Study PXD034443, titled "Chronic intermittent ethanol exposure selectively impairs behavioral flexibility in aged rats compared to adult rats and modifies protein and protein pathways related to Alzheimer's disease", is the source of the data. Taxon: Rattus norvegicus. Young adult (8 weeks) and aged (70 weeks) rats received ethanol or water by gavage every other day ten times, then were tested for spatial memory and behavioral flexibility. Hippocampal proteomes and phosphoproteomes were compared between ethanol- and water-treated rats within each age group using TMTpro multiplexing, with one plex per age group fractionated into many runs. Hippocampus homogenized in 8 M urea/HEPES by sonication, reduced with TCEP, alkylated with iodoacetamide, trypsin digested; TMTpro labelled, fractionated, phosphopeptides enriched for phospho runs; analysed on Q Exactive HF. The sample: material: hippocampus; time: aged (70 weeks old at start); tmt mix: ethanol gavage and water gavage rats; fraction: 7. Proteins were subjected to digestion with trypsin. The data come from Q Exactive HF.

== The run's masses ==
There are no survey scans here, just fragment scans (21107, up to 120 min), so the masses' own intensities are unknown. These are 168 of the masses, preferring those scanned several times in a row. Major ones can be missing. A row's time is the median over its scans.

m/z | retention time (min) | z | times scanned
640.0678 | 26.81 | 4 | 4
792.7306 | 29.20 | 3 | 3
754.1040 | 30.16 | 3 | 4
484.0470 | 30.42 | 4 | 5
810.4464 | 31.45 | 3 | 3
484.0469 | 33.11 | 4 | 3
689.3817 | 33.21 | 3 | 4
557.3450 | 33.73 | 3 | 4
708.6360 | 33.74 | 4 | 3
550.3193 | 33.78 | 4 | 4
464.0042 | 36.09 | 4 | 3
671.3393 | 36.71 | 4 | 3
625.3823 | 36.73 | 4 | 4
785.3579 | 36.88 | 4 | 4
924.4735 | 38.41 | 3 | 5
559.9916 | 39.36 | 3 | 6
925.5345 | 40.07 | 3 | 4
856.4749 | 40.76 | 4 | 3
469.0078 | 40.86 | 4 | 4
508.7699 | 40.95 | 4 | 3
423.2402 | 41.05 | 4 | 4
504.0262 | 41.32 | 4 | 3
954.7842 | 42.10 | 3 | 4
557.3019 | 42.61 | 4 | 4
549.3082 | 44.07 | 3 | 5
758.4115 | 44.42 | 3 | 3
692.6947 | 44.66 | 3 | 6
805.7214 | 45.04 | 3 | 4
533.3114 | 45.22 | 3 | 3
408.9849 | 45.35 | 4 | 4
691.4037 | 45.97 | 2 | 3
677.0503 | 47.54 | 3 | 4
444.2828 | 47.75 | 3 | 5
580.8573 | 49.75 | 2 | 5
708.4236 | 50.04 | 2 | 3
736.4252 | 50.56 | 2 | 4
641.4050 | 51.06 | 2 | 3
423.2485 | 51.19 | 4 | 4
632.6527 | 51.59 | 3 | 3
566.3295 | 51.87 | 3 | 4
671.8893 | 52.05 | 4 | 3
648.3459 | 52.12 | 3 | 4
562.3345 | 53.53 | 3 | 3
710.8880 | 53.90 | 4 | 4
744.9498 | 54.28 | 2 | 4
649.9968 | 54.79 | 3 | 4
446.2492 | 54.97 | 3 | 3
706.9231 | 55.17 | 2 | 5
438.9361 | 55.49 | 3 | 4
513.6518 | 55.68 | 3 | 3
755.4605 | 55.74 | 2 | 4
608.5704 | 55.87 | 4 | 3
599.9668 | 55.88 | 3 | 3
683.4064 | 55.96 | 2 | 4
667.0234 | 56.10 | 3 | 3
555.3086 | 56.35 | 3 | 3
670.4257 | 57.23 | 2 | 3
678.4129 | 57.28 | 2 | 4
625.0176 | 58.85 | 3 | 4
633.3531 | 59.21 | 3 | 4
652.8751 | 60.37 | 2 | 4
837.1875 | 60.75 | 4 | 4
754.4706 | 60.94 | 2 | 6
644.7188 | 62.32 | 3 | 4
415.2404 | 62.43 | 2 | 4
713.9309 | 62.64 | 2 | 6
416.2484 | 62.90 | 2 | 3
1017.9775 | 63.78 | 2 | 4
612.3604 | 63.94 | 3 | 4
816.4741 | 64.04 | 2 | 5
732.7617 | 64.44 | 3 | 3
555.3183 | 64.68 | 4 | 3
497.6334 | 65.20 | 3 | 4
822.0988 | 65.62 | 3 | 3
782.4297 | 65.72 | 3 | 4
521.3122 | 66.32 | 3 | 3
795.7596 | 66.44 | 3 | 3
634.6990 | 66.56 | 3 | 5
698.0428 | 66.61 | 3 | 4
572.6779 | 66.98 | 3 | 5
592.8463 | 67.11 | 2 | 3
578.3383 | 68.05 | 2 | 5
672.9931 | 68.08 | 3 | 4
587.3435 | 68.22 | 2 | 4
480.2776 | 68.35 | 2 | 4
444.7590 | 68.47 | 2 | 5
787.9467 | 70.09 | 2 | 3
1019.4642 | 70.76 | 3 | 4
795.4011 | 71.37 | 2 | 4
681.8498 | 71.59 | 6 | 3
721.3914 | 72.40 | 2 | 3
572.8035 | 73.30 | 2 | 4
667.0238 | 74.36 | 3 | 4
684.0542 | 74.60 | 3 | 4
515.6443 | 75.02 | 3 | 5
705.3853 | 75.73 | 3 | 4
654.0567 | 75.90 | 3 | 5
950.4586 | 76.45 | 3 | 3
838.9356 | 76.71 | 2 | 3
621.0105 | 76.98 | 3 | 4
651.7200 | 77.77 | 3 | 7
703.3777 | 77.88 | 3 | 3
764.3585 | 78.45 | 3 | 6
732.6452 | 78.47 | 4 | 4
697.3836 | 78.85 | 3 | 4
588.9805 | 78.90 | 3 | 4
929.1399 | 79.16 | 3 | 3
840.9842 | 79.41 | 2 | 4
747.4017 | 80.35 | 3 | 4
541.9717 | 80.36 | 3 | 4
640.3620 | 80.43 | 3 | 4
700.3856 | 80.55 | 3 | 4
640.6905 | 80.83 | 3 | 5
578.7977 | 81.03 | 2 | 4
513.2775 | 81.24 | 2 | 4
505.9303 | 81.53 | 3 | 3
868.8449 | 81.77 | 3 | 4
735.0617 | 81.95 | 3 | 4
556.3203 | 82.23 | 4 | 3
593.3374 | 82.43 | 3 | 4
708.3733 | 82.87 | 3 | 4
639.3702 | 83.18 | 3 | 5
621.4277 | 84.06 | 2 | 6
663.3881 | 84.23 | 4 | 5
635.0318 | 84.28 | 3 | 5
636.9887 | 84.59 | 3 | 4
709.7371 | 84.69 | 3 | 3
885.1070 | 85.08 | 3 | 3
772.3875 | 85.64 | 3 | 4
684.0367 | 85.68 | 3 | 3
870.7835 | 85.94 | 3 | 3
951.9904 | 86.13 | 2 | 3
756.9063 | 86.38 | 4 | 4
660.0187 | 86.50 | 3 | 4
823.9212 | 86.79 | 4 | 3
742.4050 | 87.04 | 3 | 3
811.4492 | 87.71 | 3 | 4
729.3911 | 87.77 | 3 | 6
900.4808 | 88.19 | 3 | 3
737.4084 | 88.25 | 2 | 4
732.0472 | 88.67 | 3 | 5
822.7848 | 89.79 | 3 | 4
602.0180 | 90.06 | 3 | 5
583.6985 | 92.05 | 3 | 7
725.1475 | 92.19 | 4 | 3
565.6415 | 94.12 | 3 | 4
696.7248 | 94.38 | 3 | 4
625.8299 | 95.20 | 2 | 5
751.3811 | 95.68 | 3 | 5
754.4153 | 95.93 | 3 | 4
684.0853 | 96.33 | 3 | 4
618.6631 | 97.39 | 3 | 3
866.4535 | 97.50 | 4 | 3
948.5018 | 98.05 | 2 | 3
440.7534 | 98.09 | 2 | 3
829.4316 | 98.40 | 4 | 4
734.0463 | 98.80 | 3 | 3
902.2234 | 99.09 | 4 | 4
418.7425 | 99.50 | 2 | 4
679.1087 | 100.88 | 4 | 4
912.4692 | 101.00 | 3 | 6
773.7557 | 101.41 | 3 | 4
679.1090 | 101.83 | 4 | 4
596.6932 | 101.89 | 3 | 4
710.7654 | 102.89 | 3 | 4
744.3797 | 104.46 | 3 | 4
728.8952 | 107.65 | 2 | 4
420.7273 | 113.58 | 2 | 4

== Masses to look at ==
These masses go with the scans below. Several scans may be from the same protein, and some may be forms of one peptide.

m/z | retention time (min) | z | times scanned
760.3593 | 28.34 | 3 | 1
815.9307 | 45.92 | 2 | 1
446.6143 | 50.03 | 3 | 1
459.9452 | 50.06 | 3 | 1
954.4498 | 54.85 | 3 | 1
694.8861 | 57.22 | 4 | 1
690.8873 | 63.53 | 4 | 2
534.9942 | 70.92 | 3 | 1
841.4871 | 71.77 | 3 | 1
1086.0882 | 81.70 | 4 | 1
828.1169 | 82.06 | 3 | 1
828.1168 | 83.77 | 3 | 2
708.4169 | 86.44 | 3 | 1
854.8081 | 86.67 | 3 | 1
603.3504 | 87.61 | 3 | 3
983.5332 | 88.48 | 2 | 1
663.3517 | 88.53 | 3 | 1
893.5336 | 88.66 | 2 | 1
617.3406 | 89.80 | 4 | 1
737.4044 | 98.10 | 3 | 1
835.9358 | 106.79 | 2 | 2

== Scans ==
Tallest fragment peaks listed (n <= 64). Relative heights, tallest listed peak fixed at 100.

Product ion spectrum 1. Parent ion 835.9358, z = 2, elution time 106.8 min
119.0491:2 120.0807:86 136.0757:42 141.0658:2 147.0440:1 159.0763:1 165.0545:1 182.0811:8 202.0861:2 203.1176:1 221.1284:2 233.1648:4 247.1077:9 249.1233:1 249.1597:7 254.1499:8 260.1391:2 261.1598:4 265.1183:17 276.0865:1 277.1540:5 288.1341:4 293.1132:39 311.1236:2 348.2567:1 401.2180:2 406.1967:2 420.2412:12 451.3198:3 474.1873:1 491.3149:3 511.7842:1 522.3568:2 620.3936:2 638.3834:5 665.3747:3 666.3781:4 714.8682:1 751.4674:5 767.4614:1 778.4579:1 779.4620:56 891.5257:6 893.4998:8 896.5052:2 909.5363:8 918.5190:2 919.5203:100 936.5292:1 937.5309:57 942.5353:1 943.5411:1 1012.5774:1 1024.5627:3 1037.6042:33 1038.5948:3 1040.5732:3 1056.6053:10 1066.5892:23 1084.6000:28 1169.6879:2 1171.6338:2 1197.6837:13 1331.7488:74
Top hit: (+304.21)-DVFLGTFLYEY (confident)
From: Albumin (Alb, P02770)
What each peak is:
| m/z | ion |
|---|---|
| 919.5203 | b6-18 |
| 120.0807 | imm F |
| 937.5309 | b6 |
| 779.4620 | b4 |
| 136.0757 | imm Y |
| 293.1132 | y2-18 |
| 1084.6000 | b7 |
| 1066.5892 | b7-18 |
| 1197.6837 | b8 |
| 420.2412 | b1 |
| 1056.6053 | a7 |
| 909.5363 | a6 |
| 182.0811 | y1 |
| 249.1597 | internal LY-28 |
| 277.1540 | internal LY |
| 638.3834 | a3 |
| 751.4674 | a4 |
| 666.3781 | b3 |
| 233.1648 | internal FL-28 |
| 261.1598 | internal FL |
| 491.3149 | a2 |
| 311.1236 | y2 |
| 1169.6879 | a8 |
| 221.1284 | internal TF-28 |
| 141.0658 | internal GT-18 |
| 406.1967 | internal LYE |
| 249.1233 | internal TF |
| 159.0763 | internal GT |
| 474.1873 | y3 |

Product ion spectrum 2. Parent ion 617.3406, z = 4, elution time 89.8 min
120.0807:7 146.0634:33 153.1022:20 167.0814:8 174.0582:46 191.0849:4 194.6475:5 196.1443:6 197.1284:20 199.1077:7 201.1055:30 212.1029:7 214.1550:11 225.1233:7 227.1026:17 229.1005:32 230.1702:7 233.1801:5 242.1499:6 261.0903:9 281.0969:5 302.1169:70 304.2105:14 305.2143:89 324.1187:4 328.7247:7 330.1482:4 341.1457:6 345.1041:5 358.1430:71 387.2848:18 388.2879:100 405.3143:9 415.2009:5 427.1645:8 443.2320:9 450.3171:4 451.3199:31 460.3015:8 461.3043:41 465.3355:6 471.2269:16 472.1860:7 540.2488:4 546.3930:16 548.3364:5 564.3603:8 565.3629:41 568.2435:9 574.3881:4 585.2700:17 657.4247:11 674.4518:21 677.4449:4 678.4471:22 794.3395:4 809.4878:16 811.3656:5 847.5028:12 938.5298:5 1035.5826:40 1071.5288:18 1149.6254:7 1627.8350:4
Top hit: (+42.01)-MQLK(+304.21)PMEINPEMLNK(+304.21) (confident)
From: Ubiquitin carboxyl-terminal hydrolase isozyme L1 (Uchl1, Q00981)
What each peak is:
| m/z | ion |
|---|---|
| 305.2143 | tag ion |
| 358.1430 | internal PME |
| 302.1169 | b2 |
| 174.0582 | b1 |
| 565.3629 | y2 |
| 1035.5826 | y6 |
| 146.0634 | a1 |
| 451.3199 | y1 |
| 678.4471 | y3 |
| 674.4518 | internal QLK(+304.21) |
| 585.2700 | internal PMEIN |
| 809.4878 | y4 |
| 471.2269 | internal PMEI |
| 847.5028 | b4 |
| 472.1860 | internal NPEM |
| 1149.6254 | y7 |
| 341.1457 | internal NPE |
| 548.3364 | y2-17 |
| 415.2009 | b3 |
| 938.5298 | y5 |

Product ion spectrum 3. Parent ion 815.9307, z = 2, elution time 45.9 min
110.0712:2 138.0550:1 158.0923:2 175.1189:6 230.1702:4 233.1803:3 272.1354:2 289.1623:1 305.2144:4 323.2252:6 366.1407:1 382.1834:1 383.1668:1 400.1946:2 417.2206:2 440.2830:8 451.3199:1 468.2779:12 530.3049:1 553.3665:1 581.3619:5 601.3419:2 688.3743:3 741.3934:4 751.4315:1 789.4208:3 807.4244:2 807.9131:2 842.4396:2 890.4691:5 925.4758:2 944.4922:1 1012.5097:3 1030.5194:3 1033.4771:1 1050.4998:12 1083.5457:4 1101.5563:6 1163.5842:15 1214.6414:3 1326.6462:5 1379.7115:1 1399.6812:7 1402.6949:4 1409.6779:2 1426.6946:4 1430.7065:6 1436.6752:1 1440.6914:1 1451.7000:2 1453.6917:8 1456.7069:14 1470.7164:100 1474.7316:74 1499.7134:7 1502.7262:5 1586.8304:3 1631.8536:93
Top hit: (+304.21)-YIC(+57.02)TTSAIQNR (confident)
From: ATP-citrate synthase (Acly, P16638)
What each peak is:
| m/z | ion |
|---|---|
| 1163.5842 | y10 |
| 1050.4998 | y9 |
| 468.2779 | b1 |
| 440.2830 | a1 |
| 1101.5563 | b7 |
| 175.1189 | y1 |
| 581.3619 | b2 |
| 890.4691 | y8 |
| 305.2144 | tag ion |
| 741.3934 | b3 |
| 1083.5457 | b7-18 |
| 1214.6414 | b8 |
| 789.4208 | y7 |
| 1030.5194 | b6 |
| 1012.5097 | b6-18 |
| 688.3743 | y6 |
| 842.4396 | b4 |
| 272.1354 | y2-17 |
| 417.2206 | y3 |
| 400.1946 | y3-17 |
| 601.3419 | y5 |
| 807.4244 | precursor-17^2 |
| 925.4758 | b5-18 |
| 158.0923 | y1-17 |
| 1033.4771 | y9-17 |
| 289.1623 | y2 |
| 553.3665 | a2 |
| 530.3049 | y4 |

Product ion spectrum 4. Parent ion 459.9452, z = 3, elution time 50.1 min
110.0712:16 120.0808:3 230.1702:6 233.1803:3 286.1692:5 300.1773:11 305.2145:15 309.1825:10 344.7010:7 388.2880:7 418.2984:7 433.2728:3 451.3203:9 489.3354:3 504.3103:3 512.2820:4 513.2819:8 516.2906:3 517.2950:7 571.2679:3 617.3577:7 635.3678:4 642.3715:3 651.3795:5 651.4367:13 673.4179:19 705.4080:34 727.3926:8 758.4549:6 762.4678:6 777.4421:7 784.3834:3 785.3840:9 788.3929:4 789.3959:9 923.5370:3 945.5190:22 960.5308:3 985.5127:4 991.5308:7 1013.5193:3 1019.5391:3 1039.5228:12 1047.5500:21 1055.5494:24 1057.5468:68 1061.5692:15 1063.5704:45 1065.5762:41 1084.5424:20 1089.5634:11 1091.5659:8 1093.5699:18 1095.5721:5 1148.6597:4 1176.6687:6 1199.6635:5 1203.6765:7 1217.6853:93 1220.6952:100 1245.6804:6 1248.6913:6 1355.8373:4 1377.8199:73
Top hit: (+304.21)-LATDVTK(+304.21), carrying a sodium ion in place of a proton (+21.982 Da) at an undetermined site (doubtful)
From: Albumin (Alb, P02770), if the peptide is right
What each peak is:
| m/z | ion |
|---|---|
| 1377.8199 | precursor |
| 305.2145 | tag ion |
| 651.4367 | y3 |
| 451.3203 | y1 |
| 727.3926 | b4 |
| 418.2984 | b1 |
| 960.5308 | y6 |
| 489.3354 | b2 |

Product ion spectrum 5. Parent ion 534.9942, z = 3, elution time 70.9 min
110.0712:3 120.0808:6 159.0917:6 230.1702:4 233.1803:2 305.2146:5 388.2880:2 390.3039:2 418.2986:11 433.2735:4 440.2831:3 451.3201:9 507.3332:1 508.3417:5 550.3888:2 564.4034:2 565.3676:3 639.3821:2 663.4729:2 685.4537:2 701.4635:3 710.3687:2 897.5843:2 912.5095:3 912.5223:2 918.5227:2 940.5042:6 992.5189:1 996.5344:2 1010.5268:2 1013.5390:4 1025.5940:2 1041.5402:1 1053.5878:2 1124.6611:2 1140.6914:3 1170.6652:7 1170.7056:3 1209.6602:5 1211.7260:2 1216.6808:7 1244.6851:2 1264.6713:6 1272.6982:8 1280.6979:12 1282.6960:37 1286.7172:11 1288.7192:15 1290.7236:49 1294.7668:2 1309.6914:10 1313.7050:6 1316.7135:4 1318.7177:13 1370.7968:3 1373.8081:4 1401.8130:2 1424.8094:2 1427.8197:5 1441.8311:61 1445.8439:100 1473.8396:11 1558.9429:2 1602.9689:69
Top hit: no confident match

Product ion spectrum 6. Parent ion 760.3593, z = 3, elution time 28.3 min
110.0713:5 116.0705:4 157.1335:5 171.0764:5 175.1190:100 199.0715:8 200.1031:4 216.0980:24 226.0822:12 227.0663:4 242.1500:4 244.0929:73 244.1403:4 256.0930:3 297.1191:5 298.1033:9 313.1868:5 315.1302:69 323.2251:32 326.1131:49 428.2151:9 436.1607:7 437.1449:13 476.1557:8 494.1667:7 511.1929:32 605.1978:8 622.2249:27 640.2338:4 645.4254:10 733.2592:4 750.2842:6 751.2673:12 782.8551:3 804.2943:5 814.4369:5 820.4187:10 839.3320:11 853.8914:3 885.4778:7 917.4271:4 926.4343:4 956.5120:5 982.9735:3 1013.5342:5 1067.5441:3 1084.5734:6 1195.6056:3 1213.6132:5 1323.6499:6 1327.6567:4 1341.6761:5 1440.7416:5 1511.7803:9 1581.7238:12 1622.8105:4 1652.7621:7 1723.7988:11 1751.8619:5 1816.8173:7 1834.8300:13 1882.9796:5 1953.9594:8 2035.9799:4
Top hit: (+304.21)-NEAIQAAHDSVAQEGQC(+47.98)R (tentative)
From: Ubiquitin carboxyl-terminal hydrolase isozyme L1 (Uchl1, Q00981), if the peptide is right
What each peak is:
| m/z | ion |
|---|---|
| 175.1190 | y1 |
| 315.1302 | internal QEG |
| 326.1131 | y2 |
| 511.1929 | y4 |
| 622.2249 | y5-18 |
| 437.1449 | y3-17 |
| 751.2673 | y6-17 |
| 839.3320 | y7 |
| 820.4187 | b13^2 |
| 428.2151 | internal VAQE |
| 1511.7803 | b12 |
| 1953.9594 | b16 |
| 494.1667 | y4-17 |
| 436.1607 | y3-18 |
| 750.2842 | y6-18 |
| 1323.6499 | b10-18 |
| 313.1868 | internal AIQ |
| 1440.7416 | b11 |
| 1341.6761 | b10 |
| 110.0713 | imm H |
| 1751.8619 | b14-17 |
| 297.1191 | internal QEG-18 |
| 1622.8105 | b13-17 |
| 640.2338 | y5 |
| 200.1031 | internal QA |
| 242.1500 | internal IQ |

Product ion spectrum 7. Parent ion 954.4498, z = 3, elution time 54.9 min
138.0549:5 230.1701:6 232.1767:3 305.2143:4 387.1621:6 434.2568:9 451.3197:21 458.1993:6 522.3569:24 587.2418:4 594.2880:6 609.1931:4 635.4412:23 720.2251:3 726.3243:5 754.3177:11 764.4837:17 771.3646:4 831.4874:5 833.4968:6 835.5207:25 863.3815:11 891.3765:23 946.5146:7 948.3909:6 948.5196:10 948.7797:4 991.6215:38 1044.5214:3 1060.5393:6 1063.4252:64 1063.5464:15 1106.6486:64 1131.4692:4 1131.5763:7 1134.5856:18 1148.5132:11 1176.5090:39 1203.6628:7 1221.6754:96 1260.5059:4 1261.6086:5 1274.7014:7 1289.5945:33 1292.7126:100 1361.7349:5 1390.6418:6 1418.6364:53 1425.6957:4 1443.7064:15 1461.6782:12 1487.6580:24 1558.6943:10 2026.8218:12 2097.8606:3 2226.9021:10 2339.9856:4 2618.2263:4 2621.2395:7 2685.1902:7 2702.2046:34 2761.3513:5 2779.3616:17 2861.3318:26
Top hit: (+304.21)-EC(+57.02)C(+57.02)HGDLLEC(+47.98)ADDRAELAK(+304.21) (fairly confident)
From: Albumin (Alb, P02770)
What each peak is:
| m/z | ion |
|---|---|
| 1292.7126 | y9 |
| 1221.6754 | y8 |
| 1106.6486 | y7 |
| 1063.4252 | b6 |
| 1418.6364 | b9 |
| 1176.5090 | b7 |
| 991.6215 | y6 |
| 1289.5945 | b8 |
| 2861.3318 | precursor |
| 835.5207 | y5 |
| 522.3569 | y2 |
| 635.4412 | y3 |
| 891.3765 | b4 |
| 451.3197 | y1 |
| 764.4837 | y4 |
| 1443.7064 | y10 |
| 2026.8218 | b14 |
| 754.3177 | b3 |
| 863.3815 | a4 |
| 1148.5132 | a7 |
| 2226.9021 | b16 |
| 434.2568 | b1 |
| 1203.6628 | y8-18 |
| 1274.7014 | y9-18 |
| 387.1621 | internal DDR |
| 948.3909 | b5 |
| 594.2880 | b2 |
| 458.1993 | internal ADDR |
| 1390.6418 | a9 |
| 726.3243 | a3 |
| 948.7797 | precursor-17^3 |
| 305.2143 | tag ion |
| 2339.9856 | b17 |
| 1425.6957 | y10-18 |
| 2097.8606 | b15 |

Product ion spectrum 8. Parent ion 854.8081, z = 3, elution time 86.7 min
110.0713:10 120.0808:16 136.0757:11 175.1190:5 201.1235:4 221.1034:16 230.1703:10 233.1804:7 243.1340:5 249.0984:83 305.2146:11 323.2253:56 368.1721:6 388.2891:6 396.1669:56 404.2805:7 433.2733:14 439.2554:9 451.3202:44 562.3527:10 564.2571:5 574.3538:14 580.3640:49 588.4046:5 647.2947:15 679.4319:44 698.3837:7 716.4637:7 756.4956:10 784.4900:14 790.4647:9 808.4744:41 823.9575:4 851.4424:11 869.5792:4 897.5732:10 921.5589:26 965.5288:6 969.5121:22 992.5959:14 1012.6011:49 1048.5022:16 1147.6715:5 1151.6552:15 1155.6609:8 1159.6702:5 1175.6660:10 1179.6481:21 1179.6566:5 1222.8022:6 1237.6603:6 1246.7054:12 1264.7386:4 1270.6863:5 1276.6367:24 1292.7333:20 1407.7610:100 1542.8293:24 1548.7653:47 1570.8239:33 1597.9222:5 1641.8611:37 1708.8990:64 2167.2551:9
Top hit: no reliable match

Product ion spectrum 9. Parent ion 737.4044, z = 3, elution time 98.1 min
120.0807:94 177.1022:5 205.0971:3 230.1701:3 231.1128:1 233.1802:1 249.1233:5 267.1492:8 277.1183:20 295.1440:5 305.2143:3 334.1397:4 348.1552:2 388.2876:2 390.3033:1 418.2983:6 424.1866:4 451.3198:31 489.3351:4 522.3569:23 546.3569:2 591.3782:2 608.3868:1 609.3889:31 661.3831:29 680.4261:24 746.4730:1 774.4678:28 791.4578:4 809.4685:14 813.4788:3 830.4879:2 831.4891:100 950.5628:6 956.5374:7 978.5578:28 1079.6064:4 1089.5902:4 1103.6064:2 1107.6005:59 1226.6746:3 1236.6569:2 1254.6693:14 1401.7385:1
Top hit: (+304.21)-LAGDLGFEFFEASAK(+304.21) (confident)
From: GTP-binding protein Rab-3D (Rab3d, Q63942)
What each peak is:
| m/z | ion |
|---|---|
| 831.4891 | b6 |
| 120.0807 | imm F |
| 1107.6005 | b8 |
| 609.3889 | y3 |
| 451.3198 | y1 |
| 661.3831 | b4 |
| 978.5578 | b7 |
| 774.4678 | b5 |
| 680.4261 | y4 |
| 522.3569 | y2 |
| 277.1183 | internal FE |
| 809.4685 | y5 |
| 1254.6693 | b9 |
| 267.1492 | internal FF-28 |
| 956.5374 | y6 |
| 950.5628 | a7 |
| 418.2983 | b1 |
| 249.1233 | internal FE-28 |
| 295.1440 | internal FF |
| 177.1022 | internal GF-28 |
| 489.3351 | b2 |
| 791.4578 | y5-18 |
| 334.1397 | internal GFE |
| 424.1866 | internal FEF |
| 1079.6064 | a8 |
| 1089.5902 | b8-18 |
| 205.0971 | internal GF |
| 813.4788 | b6-18 |
| 305.2143 | tag ion |
| 1226.6746 | a9 |
| 1103.6064 | y7 |
| 546.3569 | b3 |
| 591.3782 | y3-18 |
| 348.1552 | internal FEA |
| 1236.6569 | b9-18 |
| 746.4730 | a5 |
| 390.3033 | a1 |
| 1401.7385 | b10 |

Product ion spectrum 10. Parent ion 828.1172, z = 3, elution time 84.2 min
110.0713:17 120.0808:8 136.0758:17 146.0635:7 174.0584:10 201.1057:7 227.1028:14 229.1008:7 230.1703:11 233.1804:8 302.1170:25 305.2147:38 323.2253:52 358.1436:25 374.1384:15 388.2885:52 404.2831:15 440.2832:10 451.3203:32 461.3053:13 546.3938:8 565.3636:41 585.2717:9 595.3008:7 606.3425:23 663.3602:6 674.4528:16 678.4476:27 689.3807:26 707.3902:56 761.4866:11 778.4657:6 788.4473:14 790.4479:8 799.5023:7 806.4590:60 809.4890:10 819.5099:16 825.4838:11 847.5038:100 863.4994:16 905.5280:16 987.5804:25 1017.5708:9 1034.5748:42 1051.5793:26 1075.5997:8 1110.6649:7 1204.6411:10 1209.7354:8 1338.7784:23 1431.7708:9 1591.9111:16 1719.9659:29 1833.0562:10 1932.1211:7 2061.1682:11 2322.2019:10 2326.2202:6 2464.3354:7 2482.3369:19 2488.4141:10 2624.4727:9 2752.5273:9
Compared with scan 2, the neutral mass is about 16.00 Da heavier. Shared peaks include that scan's b1, b2, b4, y1, y2 and y3. Moved by the same mass: scan 2's y4 to 825.4838, y6 to 1051.5793.
Top hit: (+42.01)-MQLK(+304.21)PMEINPEM(+15.99)LNK(+304.21) (confident)
From: Ubiquitin carboxyl-terminal hydrolase isozyme L1 (Uchl1, Q00981)
What each peak is:
| m/z | ion |
|---|---|
| 847.5038 | b4 |
| 1034.5748 | y12^2 |
| 565.3636 | y2 |
| 305.2147 | tag ion |
| 451.3203 | y1 |
| 678.4476 | y3 |
| 1051.5793 | y6 |
| 987.5804 | y6-64 |
| 358.1436 | internal PME |
| 302.1170 | b2 |
| 2482.3369 | precursor |
| 819.5099 | a4 |
| 674.4528 | internal QLK(+304.21) |
| 374.1384 | internal PEM(+15.99) |
| 761.4866 | y4-64 |
| 825.4838 | y4 |
| 1204.6411 | b7 |
| 174.0584 | b1 |
| 585.2717 | internal PMEIN |
| 1431.7708 | b9 |
| 790.4479 | internal K(+304.21)PME |
| 1075.5997 | b6 |
| 146.0635 | a1 |

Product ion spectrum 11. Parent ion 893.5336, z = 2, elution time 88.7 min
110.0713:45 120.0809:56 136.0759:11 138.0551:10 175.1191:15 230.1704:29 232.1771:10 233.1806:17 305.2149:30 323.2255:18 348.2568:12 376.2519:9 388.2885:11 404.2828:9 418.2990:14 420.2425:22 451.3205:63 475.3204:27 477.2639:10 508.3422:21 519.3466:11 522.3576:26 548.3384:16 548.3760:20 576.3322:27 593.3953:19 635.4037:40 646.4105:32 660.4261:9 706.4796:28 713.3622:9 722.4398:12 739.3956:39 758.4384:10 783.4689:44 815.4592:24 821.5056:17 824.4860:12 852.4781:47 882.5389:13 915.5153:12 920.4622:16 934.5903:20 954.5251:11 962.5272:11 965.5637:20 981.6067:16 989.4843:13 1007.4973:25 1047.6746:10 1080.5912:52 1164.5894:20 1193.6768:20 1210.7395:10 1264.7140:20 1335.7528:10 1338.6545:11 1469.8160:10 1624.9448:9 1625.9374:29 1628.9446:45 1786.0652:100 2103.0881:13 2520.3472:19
Top hit: (+304.21)-DGVYILDLAAK(+304.21) (confident)
From: ATP-citrate synthase (Acly, P16638)
What each peak is:
| m/z | ion |
|---|---|
| 1786.0652 | precursor |
| 451.3205 | y1 |
| 1080.5912 | b7 |
| 852.4781 | b5 |
| 739.3956 | b4 |
| 305.2149 | tag ion |
| 706.4796 | y4 |
| 576.3322 | b3 |
| 522.3576 | y2 |
| 420.2425 | b1 |
| 965.5637 | b6 |
| 934.5903 | y6 |
| 1264.7140 | b9 |
| 1193.6768 | b8 |
| 593.3953 | y3 |
| 821.5056 | y5 |
| 548.3384 | a3 |
| 824.4860 | a5 |
| 136.0759 | imm Y |
| 477.2639 | b2 |
| 1047.6746 | y7 |
| 1210.7395 | y8 |
| 1335.7528 | b10 |

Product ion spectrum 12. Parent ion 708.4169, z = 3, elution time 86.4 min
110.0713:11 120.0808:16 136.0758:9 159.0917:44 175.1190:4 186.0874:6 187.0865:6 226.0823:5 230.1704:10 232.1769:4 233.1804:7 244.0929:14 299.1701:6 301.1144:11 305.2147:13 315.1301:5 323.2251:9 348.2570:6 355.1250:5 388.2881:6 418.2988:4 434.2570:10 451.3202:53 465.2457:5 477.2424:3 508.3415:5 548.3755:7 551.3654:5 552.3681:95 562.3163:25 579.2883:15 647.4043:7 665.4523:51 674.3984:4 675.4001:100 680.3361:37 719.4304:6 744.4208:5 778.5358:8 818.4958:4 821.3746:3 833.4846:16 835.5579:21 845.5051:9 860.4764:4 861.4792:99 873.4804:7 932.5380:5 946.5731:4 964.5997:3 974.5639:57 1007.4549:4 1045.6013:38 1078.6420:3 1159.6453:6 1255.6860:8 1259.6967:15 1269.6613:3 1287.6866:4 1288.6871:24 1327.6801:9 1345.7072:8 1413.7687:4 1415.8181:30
Top hit: (+304.21)-EQLWLANEGLITK(+304.21) (confident)
From: IQ motif containing GTPase activating protein 1 (Iqgap1, A0A8I6AJK7)
What each peak is:
| m/z | ion |
|---|---|
| 675.4001 | b3 |
| 861.4792 | b4 |
| 552.3681 | y2 |
| 974.5639 | b5 |
| 451.3202 | y1 |
| 665.4523 | y3 |
| 159.0917 | imm W |
| 1045.6013 | b6 |
| 562.3163 | b2 |
| 1288.6871 | b8 |
| 835.5579 | y5 |
| 833.4846 | a4 |
| 244.0929 | internal NE |
| 305.2147 | tag ion |
| 301.1144 | internal NEG |
| 434.2570 | b1 |
| 845.5051 | y12^2 |
| 1345.7072 | b9 |
| 778.5358 | y4 |
| 647.4043 | a3 |
| 186.0874 | internal AN |
| 299.1701 | internal LAN |
| 1159.6453 | b7 |
| 315.1301 | internal ANE |
| 226.0823 | internal NE-18 |
| 946.5731 | a5 |
| 1078.6420 | y7 |
| 964.5997 | y6 |

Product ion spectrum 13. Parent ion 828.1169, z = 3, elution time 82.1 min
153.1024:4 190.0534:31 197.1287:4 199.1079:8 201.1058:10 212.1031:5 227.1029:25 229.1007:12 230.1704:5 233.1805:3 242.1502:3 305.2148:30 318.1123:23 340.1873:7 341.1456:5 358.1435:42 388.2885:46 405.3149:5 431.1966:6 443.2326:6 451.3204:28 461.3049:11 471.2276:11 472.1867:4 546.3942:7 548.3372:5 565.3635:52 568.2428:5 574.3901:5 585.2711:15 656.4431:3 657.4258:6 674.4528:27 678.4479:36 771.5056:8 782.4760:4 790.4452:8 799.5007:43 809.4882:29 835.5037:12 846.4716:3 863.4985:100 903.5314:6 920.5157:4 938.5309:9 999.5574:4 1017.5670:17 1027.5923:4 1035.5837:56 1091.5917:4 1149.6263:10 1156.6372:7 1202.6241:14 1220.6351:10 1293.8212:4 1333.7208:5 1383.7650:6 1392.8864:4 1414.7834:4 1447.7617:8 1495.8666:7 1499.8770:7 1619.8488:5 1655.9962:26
The same precursor as scan 10, but 2 min earlier. A modification may sit on another residue here, which would move the fragments between the two sites. Recurring here: scan 10's y1, y2 and y3.
Top hit: (+42.01)-M(+15.99)QLK(+304.21)PMEINPEMLNK(+304.21) (confident)
From: Ubiquitin carboxyl-terminal hydrolase isozyme L1 (Uchl1, Q00981)
What each peak is:
| m/z | ion |
|---|---|
| 863.4985 | b4 |
| 1035.5837 | y6 |
| 565.3635 | y2 |
| 799.5007 | b4-64 |
| 358.1435 | internal PME |
| 678.4479 | y3 |
| 190.0534 | b1 |
| 305.2148 | tag ion |
| 809.4882 | y4 |
| 451.3204 | y1 |
| 674.4528 | internal QLK(+304.21) |
| 227.1029 | internal PE |
| 318.1123 | b2 |
| 1017.5670 | y6-18 |
| 585.2711 | internal PMEIN |
| 1202.6241 | b7-18 |
| 229.1007 | internal PM |
| 835.5037 | a4 |
| 471.2276 | internal PMEI |
| 1220.6351 | b7 |
| 1149.6263 | y7 |
| 201.1058 | internal PM-28 |
| 938.5309 | y5 |
| 771.5056 | internal QLK(+304.21)P |
| 199.1079 | internal PE-28 |
| 1447.7617 | b9 |
| 790.4452 | internal K(+304.21)PME |
| 1156.6372 | b7-64 |
| 546.3942 | internal LK(+304.21) |
| 431.1966 | b3 |
| 1383.7650 | b9-64 |
| 212.1031 | internal NP |
| 1333.7208 | b8 |
| 341.1456 | internal NPE |
| 1619.8488 | y11 |
| 548.3372 | y2-17 |
| 920.5157 | y5-18 |
| 1091.5917 | b6 |
| 1027.5923 | b6-64 |
| 472.1867 | internal NPEM |
| 846.4716 | b4-17 |
| 242.1502 | internal QL |

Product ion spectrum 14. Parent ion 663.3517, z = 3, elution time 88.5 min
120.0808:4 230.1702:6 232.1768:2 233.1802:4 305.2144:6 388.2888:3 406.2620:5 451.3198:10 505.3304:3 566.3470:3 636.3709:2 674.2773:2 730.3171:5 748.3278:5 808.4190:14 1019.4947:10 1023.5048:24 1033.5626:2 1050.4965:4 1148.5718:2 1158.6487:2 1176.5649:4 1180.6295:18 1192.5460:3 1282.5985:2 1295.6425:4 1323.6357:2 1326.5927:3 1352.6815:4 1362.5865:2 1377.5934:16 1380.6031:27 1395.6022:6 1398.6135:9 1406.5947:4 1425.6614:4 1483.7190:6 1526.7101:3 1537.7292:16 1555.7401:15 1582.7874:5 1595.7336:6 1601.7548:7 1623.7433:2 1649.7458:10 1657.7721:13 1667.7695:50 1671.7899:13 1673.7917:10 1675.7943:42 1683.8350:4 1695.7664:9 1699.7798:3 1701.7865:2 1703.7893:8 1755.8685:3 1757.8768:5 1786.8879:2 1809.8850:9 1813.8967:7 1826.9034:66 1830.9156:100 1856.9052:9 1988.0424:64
Top hit: no peptide assigned

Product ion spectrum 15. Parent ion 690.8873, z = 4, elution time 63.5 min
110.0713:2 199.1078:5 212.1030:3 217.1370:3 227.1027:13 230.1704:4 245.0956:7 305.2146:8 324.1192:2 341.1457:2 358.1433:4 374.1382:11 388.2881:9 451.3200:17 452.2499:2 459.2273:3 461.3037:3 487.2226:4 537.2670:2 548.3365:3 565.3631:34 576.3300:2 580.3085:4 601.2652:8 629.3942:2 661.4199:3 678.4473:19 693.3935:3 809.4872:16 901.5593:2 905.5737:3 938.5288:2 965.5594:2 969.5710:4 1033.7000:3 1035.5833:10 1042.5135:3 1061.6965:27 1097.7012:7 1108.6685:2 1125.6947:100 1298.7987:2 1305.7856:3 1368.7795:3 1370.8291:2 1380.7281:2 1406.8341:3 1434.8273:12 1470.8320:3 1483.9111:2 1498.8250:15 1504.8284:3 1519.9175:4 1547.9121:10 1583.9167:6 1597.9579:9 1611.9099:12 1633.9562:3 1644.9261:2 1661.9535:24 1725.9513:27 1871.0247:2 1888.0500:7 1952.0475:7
Compared with scan 10, this peptide measures about 278.19 Da heavier. The peaks in common include scan 10's y1, y2 and y3. Shifted by that mass: that scan's b1 to 452.2499, b2 to 580.3085, b4 to 1125.6947.
Top hit: (+304.21)-M(+15.99)QLK(+304.21)PM(+15.99)EINPEMLNK(+304.21) (confident)
From: Ubiquitin carboxyl-terminal hydrolase isozyme L1 (Uchl1, Q00981)
What each peak is:
| m/z | ion |
|---|---|
| 1125.6947 | b4 |
| 565.3631 | y2 |
| 1061.6965 | b4-64 |
| 1725.9513 | b9 |
| 1661.9535 | b9-64 |
| 678.4473 | y3 |
| 451.3200 | y1 |
| 809.4872 | y4 |
| 1498.8250 | b7 |
| 227.1027 | internal PE |
| 1434.8273 | b7-64 |
| 1611.9099 | b8 |
| 374.1382 | internal PM(+15.99)E |
| 1035.5833 | y6 |
| 1547.9121 | b8-64 |
| 601.2652 | internal PM(+15.99)EIN |
| 305.2146 | tag ion |
| 245.0956 | internal PM(+15.99) |
| 1952.0475 | b11 |
| 1097.7012 | a4 |
| 1888.0500 | b11-64 |
| 1583.9167 | a8 |
| 199.1078 | internal PE-28 |
| 580.3085 | b2 |
| 358.1433 | internal PEM |
| 487.2226 | internal PM(+15.99)EI |
| 693.3935 | b3 |
| 548.3365 | y2-17 |
| 1305.7856 | b6-64 |
| 1470.8320 | a7 |
| 212.1030 | internal NP |
| 661.4199 | y3-17 |
| 452.2499 | b1 |
| 938.5288 | y5 |
| 341.1457 | internal NPE |
| 1108.6685 | b4-17 |
| 629.3942 | b3-64 |

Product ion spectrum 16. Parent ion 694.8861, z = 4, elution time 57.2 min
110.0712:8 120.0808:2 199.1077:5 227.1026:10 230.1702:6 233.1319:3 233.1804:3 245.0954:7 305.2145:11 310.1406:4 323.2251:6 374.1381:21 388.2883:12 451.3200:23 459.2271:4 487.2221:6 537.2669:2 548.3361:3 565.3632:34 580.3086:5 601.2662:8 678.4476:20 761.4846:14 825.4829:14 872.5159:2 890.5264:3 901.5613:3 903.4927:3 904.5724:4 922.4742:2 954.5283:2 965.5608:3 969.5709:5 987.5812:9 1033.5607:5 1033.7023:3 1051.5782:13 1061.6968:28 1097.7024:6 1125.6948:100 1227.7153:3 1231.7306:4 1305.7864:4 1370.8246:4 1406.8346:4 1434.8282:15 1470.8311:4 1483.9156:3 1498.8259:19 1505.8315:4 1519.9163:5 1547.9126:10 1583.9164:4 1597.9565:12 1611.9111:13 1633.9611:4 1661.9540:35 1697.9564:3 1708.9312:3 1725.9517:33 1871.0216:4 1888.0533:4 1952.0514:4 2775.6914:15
Against scan 15, this peptide measures about 16.00 Da heavier. The peaks in common include that scan's b7, b8, b9, b11, y1, y2 and y3. Moved by the same mass: scan 15's y4 to 825.4829, y5 to 954.5283, y6 to 1051.5782.
Top hit: (+304.21)-M(+31.99)QLK(+304.21)PMEINPEM(+15.99)LNK(+304.21) (tentative); else (+304.21)-MQLK(+304.21)PM(+31.99)EINPEM(+15.99)LNK(+304.21) (doubtful)
The peaks do not settle the modification site.
From: Ubiquitin carboxyl-terminal hydrolase isozyme L1 (Uchl1, Q00981)
What each peak is (best match):
| m/z | ion |
|---|---|
| 565.3632 | y2 |
| 1725.9517 | b9 |
| 451.3200 | y1 |
| 374.1381 | internal PEM(+15.99) |
| 678.4476 | y3 |
| 1498.8259 | b7 |
| 761.4846 | y4-64 |
| 825.4829 | y4 |
| 1611.9111 | b8 |
| 1051.5782 | y6 |
| 305.2145 | tag ion |
| 987.5812 | y6-64 |
| 601.2662 | internal PEM(+15.99)LN |
| 487.2221 | internal PEM(+15.99)L |
| 1033.5607 | y6-18 |
| 1583.9164 | a8 |
| 1952.0514 | b11 |
| 1470.8311 | a7 |
| 548.3361 | y2-17 |
| 1697.9564 | a9 |
| 1708.9312 | b9-17 |
| 903.4927 | b10-17^2 |
| 890.5264 | y5-64 |
| 954.5283 | y5 |

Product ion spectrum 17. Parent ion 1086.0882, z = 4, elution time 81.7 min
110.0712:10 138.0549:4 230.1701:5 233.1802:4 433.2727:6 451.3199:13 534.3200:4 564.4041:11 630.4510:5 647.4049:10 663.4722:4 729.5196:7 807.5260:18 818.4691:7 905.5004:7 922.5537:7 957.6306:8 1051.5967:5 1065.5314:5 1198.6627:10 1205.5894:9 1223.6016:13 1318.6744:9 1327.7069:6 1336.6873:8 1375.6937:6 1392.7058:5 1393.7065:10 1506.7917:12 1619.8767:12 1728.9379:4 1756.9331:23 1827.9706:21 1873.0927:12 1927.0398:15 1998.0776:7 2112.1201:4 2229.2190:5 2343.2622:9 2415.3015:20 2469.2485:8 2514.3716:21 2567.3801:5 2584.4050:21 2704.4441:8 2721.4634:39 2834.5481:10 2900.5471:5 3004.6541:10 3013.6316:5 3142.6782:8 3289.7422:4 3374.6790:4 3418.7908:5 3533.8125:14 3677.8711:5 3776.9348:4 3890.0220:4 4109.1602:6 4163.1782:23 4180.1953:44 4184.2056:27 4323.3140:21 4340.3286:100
Top hit: (+304.21)-QTIGNSC(+57.02)GTIGLIHAVANNQDK(+304.21)LEFEDGSVLK(+304.21) (confident)
From: Ubiquitin carboxyl-terminal hydrolase isozyme L1 (Uchl1, Q00981)
What each peak is:
| m/z | ion |
|---|---|
| 1756.9331 | b14 |
| 1827.9706 | b15 |
| 2514.3716 | y17 |
| 2415.3015 | y16 |
| 807.5260 | y5 |
| 1927.0398 | b16 |
| 1223.6016 | b9 |
| 451.3199 | y1 |
| 1873.0927 | y11 |
| 1506.7917 | b12 |
| 1619.8767 | b13 |
| 564.4041 | y2 |
| 647.4049 | b3 |
| 110.0712 | imm H |
| 1198.6627 | y8 |
| 1393.7065 | b11 |
| 1205.5894 | b9-18 |
| 1318.6744 | b10-18 |
| 1336.6873 | b10 |
| 2704.4441 | y19-18 |
| 2469.2485 | b21 |
| 905.5004 | b6 |
| 1998.0776 | b17 |
| 922.5537 | y6 |
| 818.4691 | b5 |
| 433.2727 | b1 |
| 1375.6937 | b11-18 |
| 1327.7069 | y9 |
| 1051.5967 | y7 |
| 2567.3801 | y18-18 |
| 1065.5314 | b7 |
| 534.3200 | b2 |
| 1728.9379 | a14 |
| 2112.1201 | b18 |
| 663.4722 | y3 |

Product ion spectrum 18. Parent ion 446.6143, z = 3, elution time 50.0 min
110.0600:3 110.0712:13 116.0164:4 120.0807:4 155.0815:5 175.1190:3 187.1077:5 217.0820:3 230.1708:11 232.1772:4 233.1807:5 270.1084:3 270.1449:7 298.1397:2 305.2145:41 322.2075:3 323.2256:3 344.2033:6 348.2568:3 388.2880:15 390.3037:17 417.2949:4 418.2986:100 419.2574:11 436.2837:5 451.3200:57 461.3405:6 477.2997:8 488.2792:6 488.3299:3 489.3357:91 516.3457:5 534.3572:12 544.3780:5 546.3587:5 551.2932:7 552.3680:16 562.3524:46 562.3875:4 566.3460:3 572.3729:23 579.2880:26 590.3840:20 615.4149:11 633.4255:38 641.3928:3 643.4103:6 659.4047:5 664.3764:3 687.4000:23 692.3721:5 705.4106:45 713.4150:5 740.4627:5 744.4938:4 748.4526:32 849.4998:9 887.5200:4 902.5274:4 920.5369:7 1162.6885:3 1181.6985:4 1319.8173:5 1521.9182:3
Top hit: (+304.21)-LATDVT(-18.01)K(+304.21) (fairly confident)
From: Albumin (Alb, P02770)
What each peak is:
| m/z | ion |
|---|---|
| 418.2986 | b1 |
| 489.3357 | b2 |
| 451.3200 | y1 |
| 705.4106 | b4 |
| 305.2145 | tag ion |
| 633.4255 | y3 |
| 748.4526 | y4 |
| 687.4000 | b4-18 |
| 572.3729 | b3-18 |
| 590.3840 | b3 |
| 390.3037 | a1 |
| 534.3572 | y2 |
| 615.4149 | y3-18 |
| 849.4998 | y5 |
| 920.5369 | y6 |
| 461.3405 | a2 |
| 516.3457 | y2-18 |
| 562.3875 | a3 |
| 887.5200 | b6 |
| 902.5274 | y6-18 |
| 217.0820 | internal TD |
| 298.1397 | internal DVT(-18.01) |

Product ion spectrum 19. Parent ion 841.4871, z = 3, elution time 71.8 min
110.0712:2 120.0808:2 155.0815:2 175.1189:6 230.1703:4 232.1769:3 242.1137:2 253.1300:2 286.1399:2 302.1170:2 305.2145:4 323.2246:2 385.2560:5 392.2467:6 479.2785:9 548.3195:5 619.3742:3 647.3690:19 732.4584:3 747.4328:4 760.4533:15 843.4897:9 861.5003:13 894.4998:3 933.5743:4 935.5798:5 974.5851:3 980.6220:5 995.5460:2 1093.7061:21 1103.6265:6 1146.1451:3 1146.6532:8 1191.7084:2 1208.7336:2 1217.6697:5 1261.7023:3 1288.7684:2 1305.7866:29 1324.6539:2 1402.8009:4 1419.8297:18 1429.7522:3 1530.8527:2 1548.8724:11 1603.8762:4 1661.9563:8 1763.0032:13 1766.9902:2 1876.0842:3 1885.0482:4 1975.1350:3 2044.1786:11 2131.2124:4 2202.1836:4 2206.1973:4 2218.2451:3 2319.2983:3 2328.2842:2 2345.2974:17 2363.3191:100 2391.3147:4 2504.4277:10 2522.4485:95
Top hit: (+304.21)-SSPAITLENPDIK(+304.21)YPLR (confident)
From: NADH-cytochrome b5 reductase 3 (Cyb5r3, P20070)
What each peak is:
| m/z | ion |
|---|---|
| 2522.4485 | precursor |
| 1305.7866 | y8 |
| 1093.7061 | y6 |
| 647.3690 | b4 |
| 1419.8297 | y9 |
| 760.4533 | b5 |
| 1763.0032 | y12 |
| 861.5003 | b6 |
| 2044.1786 | y15 |
| 1548.8724 | y10 |
| 479.2785 | b2 |
| 843.4897 | b6-18 |
| 1661.9563 | y11 |
| 392.2467 | b1 |
| 1103.6265 | b8 |
| 175.1189 | y1 |
| 980.6220 | y5 |
| 385.2560 | y3 |
| 1217.6697 | b9 |
| 548.3195 | y4 |
| 2131.2124 | y16 |
| 1402.8009 | y9-17 |
| 305.2145 | tag ion |
| 974.5851 | b7 |
| 1429.7522 | b11 |
| 1876.0842 | y13 |
| 732.4584 | a5 |
| 619.3742 | a4 |
| 2218.2451 | b15-17 |
| 1975.1350 | b13 |
| 1208.7336 | y7 |
| 1288.7684 | y8-17 |
| 1530.8527 | y10-18 |
| 1191.7084 | y7-17 |

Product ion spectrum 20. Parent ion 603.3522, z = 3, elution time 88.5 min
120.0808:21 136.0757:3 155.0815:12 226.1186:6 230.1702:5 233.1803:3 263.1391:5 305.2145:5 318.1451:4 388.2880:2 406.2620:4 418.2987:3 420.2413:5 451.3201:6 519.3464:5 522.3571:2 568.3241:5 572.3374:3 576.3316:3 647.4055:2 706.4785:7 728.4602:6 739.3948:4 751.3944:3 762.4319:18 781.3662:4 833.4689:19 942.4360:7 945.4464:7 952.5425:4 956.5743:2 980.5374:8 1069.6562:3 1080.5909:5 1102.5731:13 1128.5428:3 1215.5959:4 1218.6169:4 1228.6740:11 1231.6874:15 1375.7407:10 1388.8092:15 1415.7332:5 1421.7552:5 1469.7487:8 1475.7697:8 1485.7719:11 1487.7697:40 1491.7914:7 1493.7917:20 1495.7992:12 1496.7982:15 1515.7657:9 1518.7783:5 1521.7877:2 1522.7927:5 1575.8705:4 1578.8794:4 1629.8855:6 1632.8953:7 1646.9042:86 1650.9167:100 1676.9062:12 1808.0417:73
Top hit: (+304.21)-DGVYILDLAAK(+304.21) + a sodium ion in place of a proton (+21.982 Da) (site open) (tentative)
From: ATP-citrate synthase (Acly, P16638), if the peptide is right
What each peak is:
| m/z | ion |
|---|---|
| 1808.0417 | precursor |
| 1388.8092 | y10 |
| 1102.5731 | b7 |
| 706.4785 | y4 |
| 451.3201 | y1 |
| 420.2413 | b1 |
| 305.2145 | tag ion |
| 739.3948 | b4 |
| 576.3316 | b3 |
| 136.0757 | imm Y |
| 1069.6562 | y7 |
| 522.3571 | y2 |
| 956.5743 | y6 |

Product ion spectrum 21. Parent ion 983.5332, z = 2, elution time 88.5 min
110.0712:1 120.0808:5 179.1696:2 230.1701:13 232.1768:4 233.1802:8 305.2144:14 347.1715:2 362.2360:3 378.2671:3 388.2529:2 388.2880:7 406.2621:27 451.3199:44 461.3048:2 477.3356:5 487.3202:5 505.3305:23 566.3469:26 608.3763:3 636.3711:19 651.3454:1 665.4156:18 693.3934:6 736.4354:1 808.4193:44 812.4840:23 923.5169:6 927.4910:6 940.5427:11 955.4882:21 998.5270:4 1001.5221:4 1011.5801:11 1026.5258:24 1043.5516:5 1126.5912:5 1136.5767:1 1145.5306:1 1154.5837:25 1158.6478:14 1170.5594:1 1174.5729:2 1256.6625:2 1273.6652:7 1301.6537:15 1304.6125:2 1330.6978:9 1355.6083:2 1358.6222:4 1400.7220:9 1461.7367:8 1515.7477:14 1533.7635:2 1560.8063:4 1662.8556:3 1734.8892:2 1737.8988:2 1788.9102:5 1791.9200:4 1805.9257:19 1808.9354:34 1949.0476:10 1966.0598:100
Top hit: (+304.21)-TVMGDFAQFVDK(+304.21) (confident)
From: Albumin (Alb, P02770)
What each peak is:
| m/z | ion |
|---|---|
| 1966.0598 | precursor |
| 808.4193 | b5 |
| 451.3199 | y1 |
| 406.2621 | b1 |
| 566.3469 | y2 |
| 1154.5837 | b8 |
| 1026.5258 | b7 |
| 505.3305 | b2 |
| 812.4840 | y4 |
| 955.4882 | b6 |
| 636.3711 | b3 |
| 665.4156 | y3 |
| 1301.6537 | b9 |
| 1158.6478 | y7 |
| 1515.7477 | b11 |
| 305.2144 | tag ion |
| 940.5427 | y5 |
| 1011.5801 | y6 |
| 1400.7220 | b10 |
| 1330.6978 | y9 |
| 1461.7367 | y10 |
| 1273.6652 | y8 |
| 927.4910 | a6 |
| 693.3934 | b4 |
| 923.5169 | y5-17 |
| 120.0808 | imm F |
| 487.3202 | b2-18 |
| 477.3356 | a2 |
| 1126.5912 | a8 |
| 998.5270 | a7 |
| 1560.8063 | y11 |
| 378.2671 | a1 |
| 608.3763 | a3 |
| 347.1715 | internal FAQ |
| 1136.5767 | b8-18 |

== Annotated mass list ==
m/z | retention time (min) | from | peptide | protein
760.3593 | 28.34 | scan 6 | (+304.21)-NEAIQAAHDSVAQEGQC(+47.98)R (only a guess) | Uchl1, if the peptide is right
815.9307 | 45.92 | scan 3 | (+304.21)-YIC(+57.02)TTSAIQNR | Acly
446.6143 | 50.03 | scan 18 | (+304.21)-LATDVT(-18.01)K(+304.21) | Alb
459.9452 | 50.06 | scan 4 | (+304.21)-LATDVTK(+304.21) with a sodium ion in place of a proton (+21.982 Da) (unlocalised) (only a guess) | Alb, if the peptide is right
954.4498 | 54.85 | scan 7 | (+304.21)-EC(+57.02)C(+57.02)HGDLLEC(+47.98)ADDRAELAK(+304.21) | Alb
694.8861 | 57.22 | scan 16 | (+304.21)-M(+31.99)QLK(+304.21)PMEINPEM(+15.99)LNK(+304.21) (site uncertain) | Uchl1
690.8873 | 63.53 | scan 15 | (+304.21)-M(+15.99)QLK(+304.21)PM(+15.99)EINPEMLNK(+304.21) | Uchl1
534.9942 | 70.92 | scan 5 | unknown | -
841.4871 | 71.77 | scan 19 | (+304.21)-SSPAITLENPDIK(+304.21)YPLR | Cyb5r3
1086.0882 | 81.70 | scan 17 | (+304.21)-QTIGNSC(+57.02)GTIGLIHAVANNQDK(+304.21)LEFEDGSVLK(+304.21) | Uchl1
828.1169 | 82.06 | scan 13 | (+42.01)-M(+15.99)QLK(+304.21)PMEINPEMLNK(+304.21) | Uchl1
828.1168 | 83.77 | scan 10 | (+42.01)-MQLK(+304.21)PMEINPEM(+15.99)LNK(+304.21) | Uchl1
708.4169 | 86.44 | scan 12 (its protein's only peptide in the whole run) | (+304.21)-EQLWLANEGLITK(+304.21) | Iqgap1 (rests on one peptide)
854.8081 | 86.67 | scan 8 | unknown | -
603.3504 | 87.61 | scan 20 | (+304.21)-DGVYILDLAAK(+304.21), carrying a sodium ion in place of a proton (+21.982 Da) at an undetermined site (only a guess) | Acly, if the peptide is right
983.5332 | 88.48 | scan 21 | (+304.21)-TVMGDFAQFVDK(+304.21) | Alb
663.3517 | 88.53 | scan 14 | unknown | -
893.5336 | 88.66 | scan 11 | (+304.21)-DGVYILDLAAK(+304.21) | Acly
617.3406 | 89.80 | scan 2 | (+42.01)-MQLK(+304.21)PMEINPEMLNK(+304.21) | Uchl1
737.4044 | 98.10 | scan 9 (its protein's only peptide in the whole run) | (+304.21)-LAGDLGFEFFEASAK(+304.21) | Rab3d (rests on one peptide)
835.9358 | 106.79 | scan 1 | (+304.21)-DVFLGTFLYEY | Alb

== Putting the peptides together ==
- Scans 1, 7, 18 and 21: 4 peptides of Albumin (Alb, P02770). These scans cover residues 258-264, 268-286, 348-358 and 570-581 of its 608 residues. Scan 4 may belong here too.
- Scans 2, 10, 13, 15, 16 and 17: 2 peptides of Ubiquitin carboxyl-terminal hydrolase isozyme L1 (Uchl1, Q00981). These scans cover residues 1-15 and 84-115 of its 223 residues. Scan 6 may belong here too.
- Scans 3 and 11: 2 peptides of ATP-citrate synthase (Acly, P16638). These scans cover residues 18-28 and 210-220 of its 1100 residues. Scan 20 may belong here too.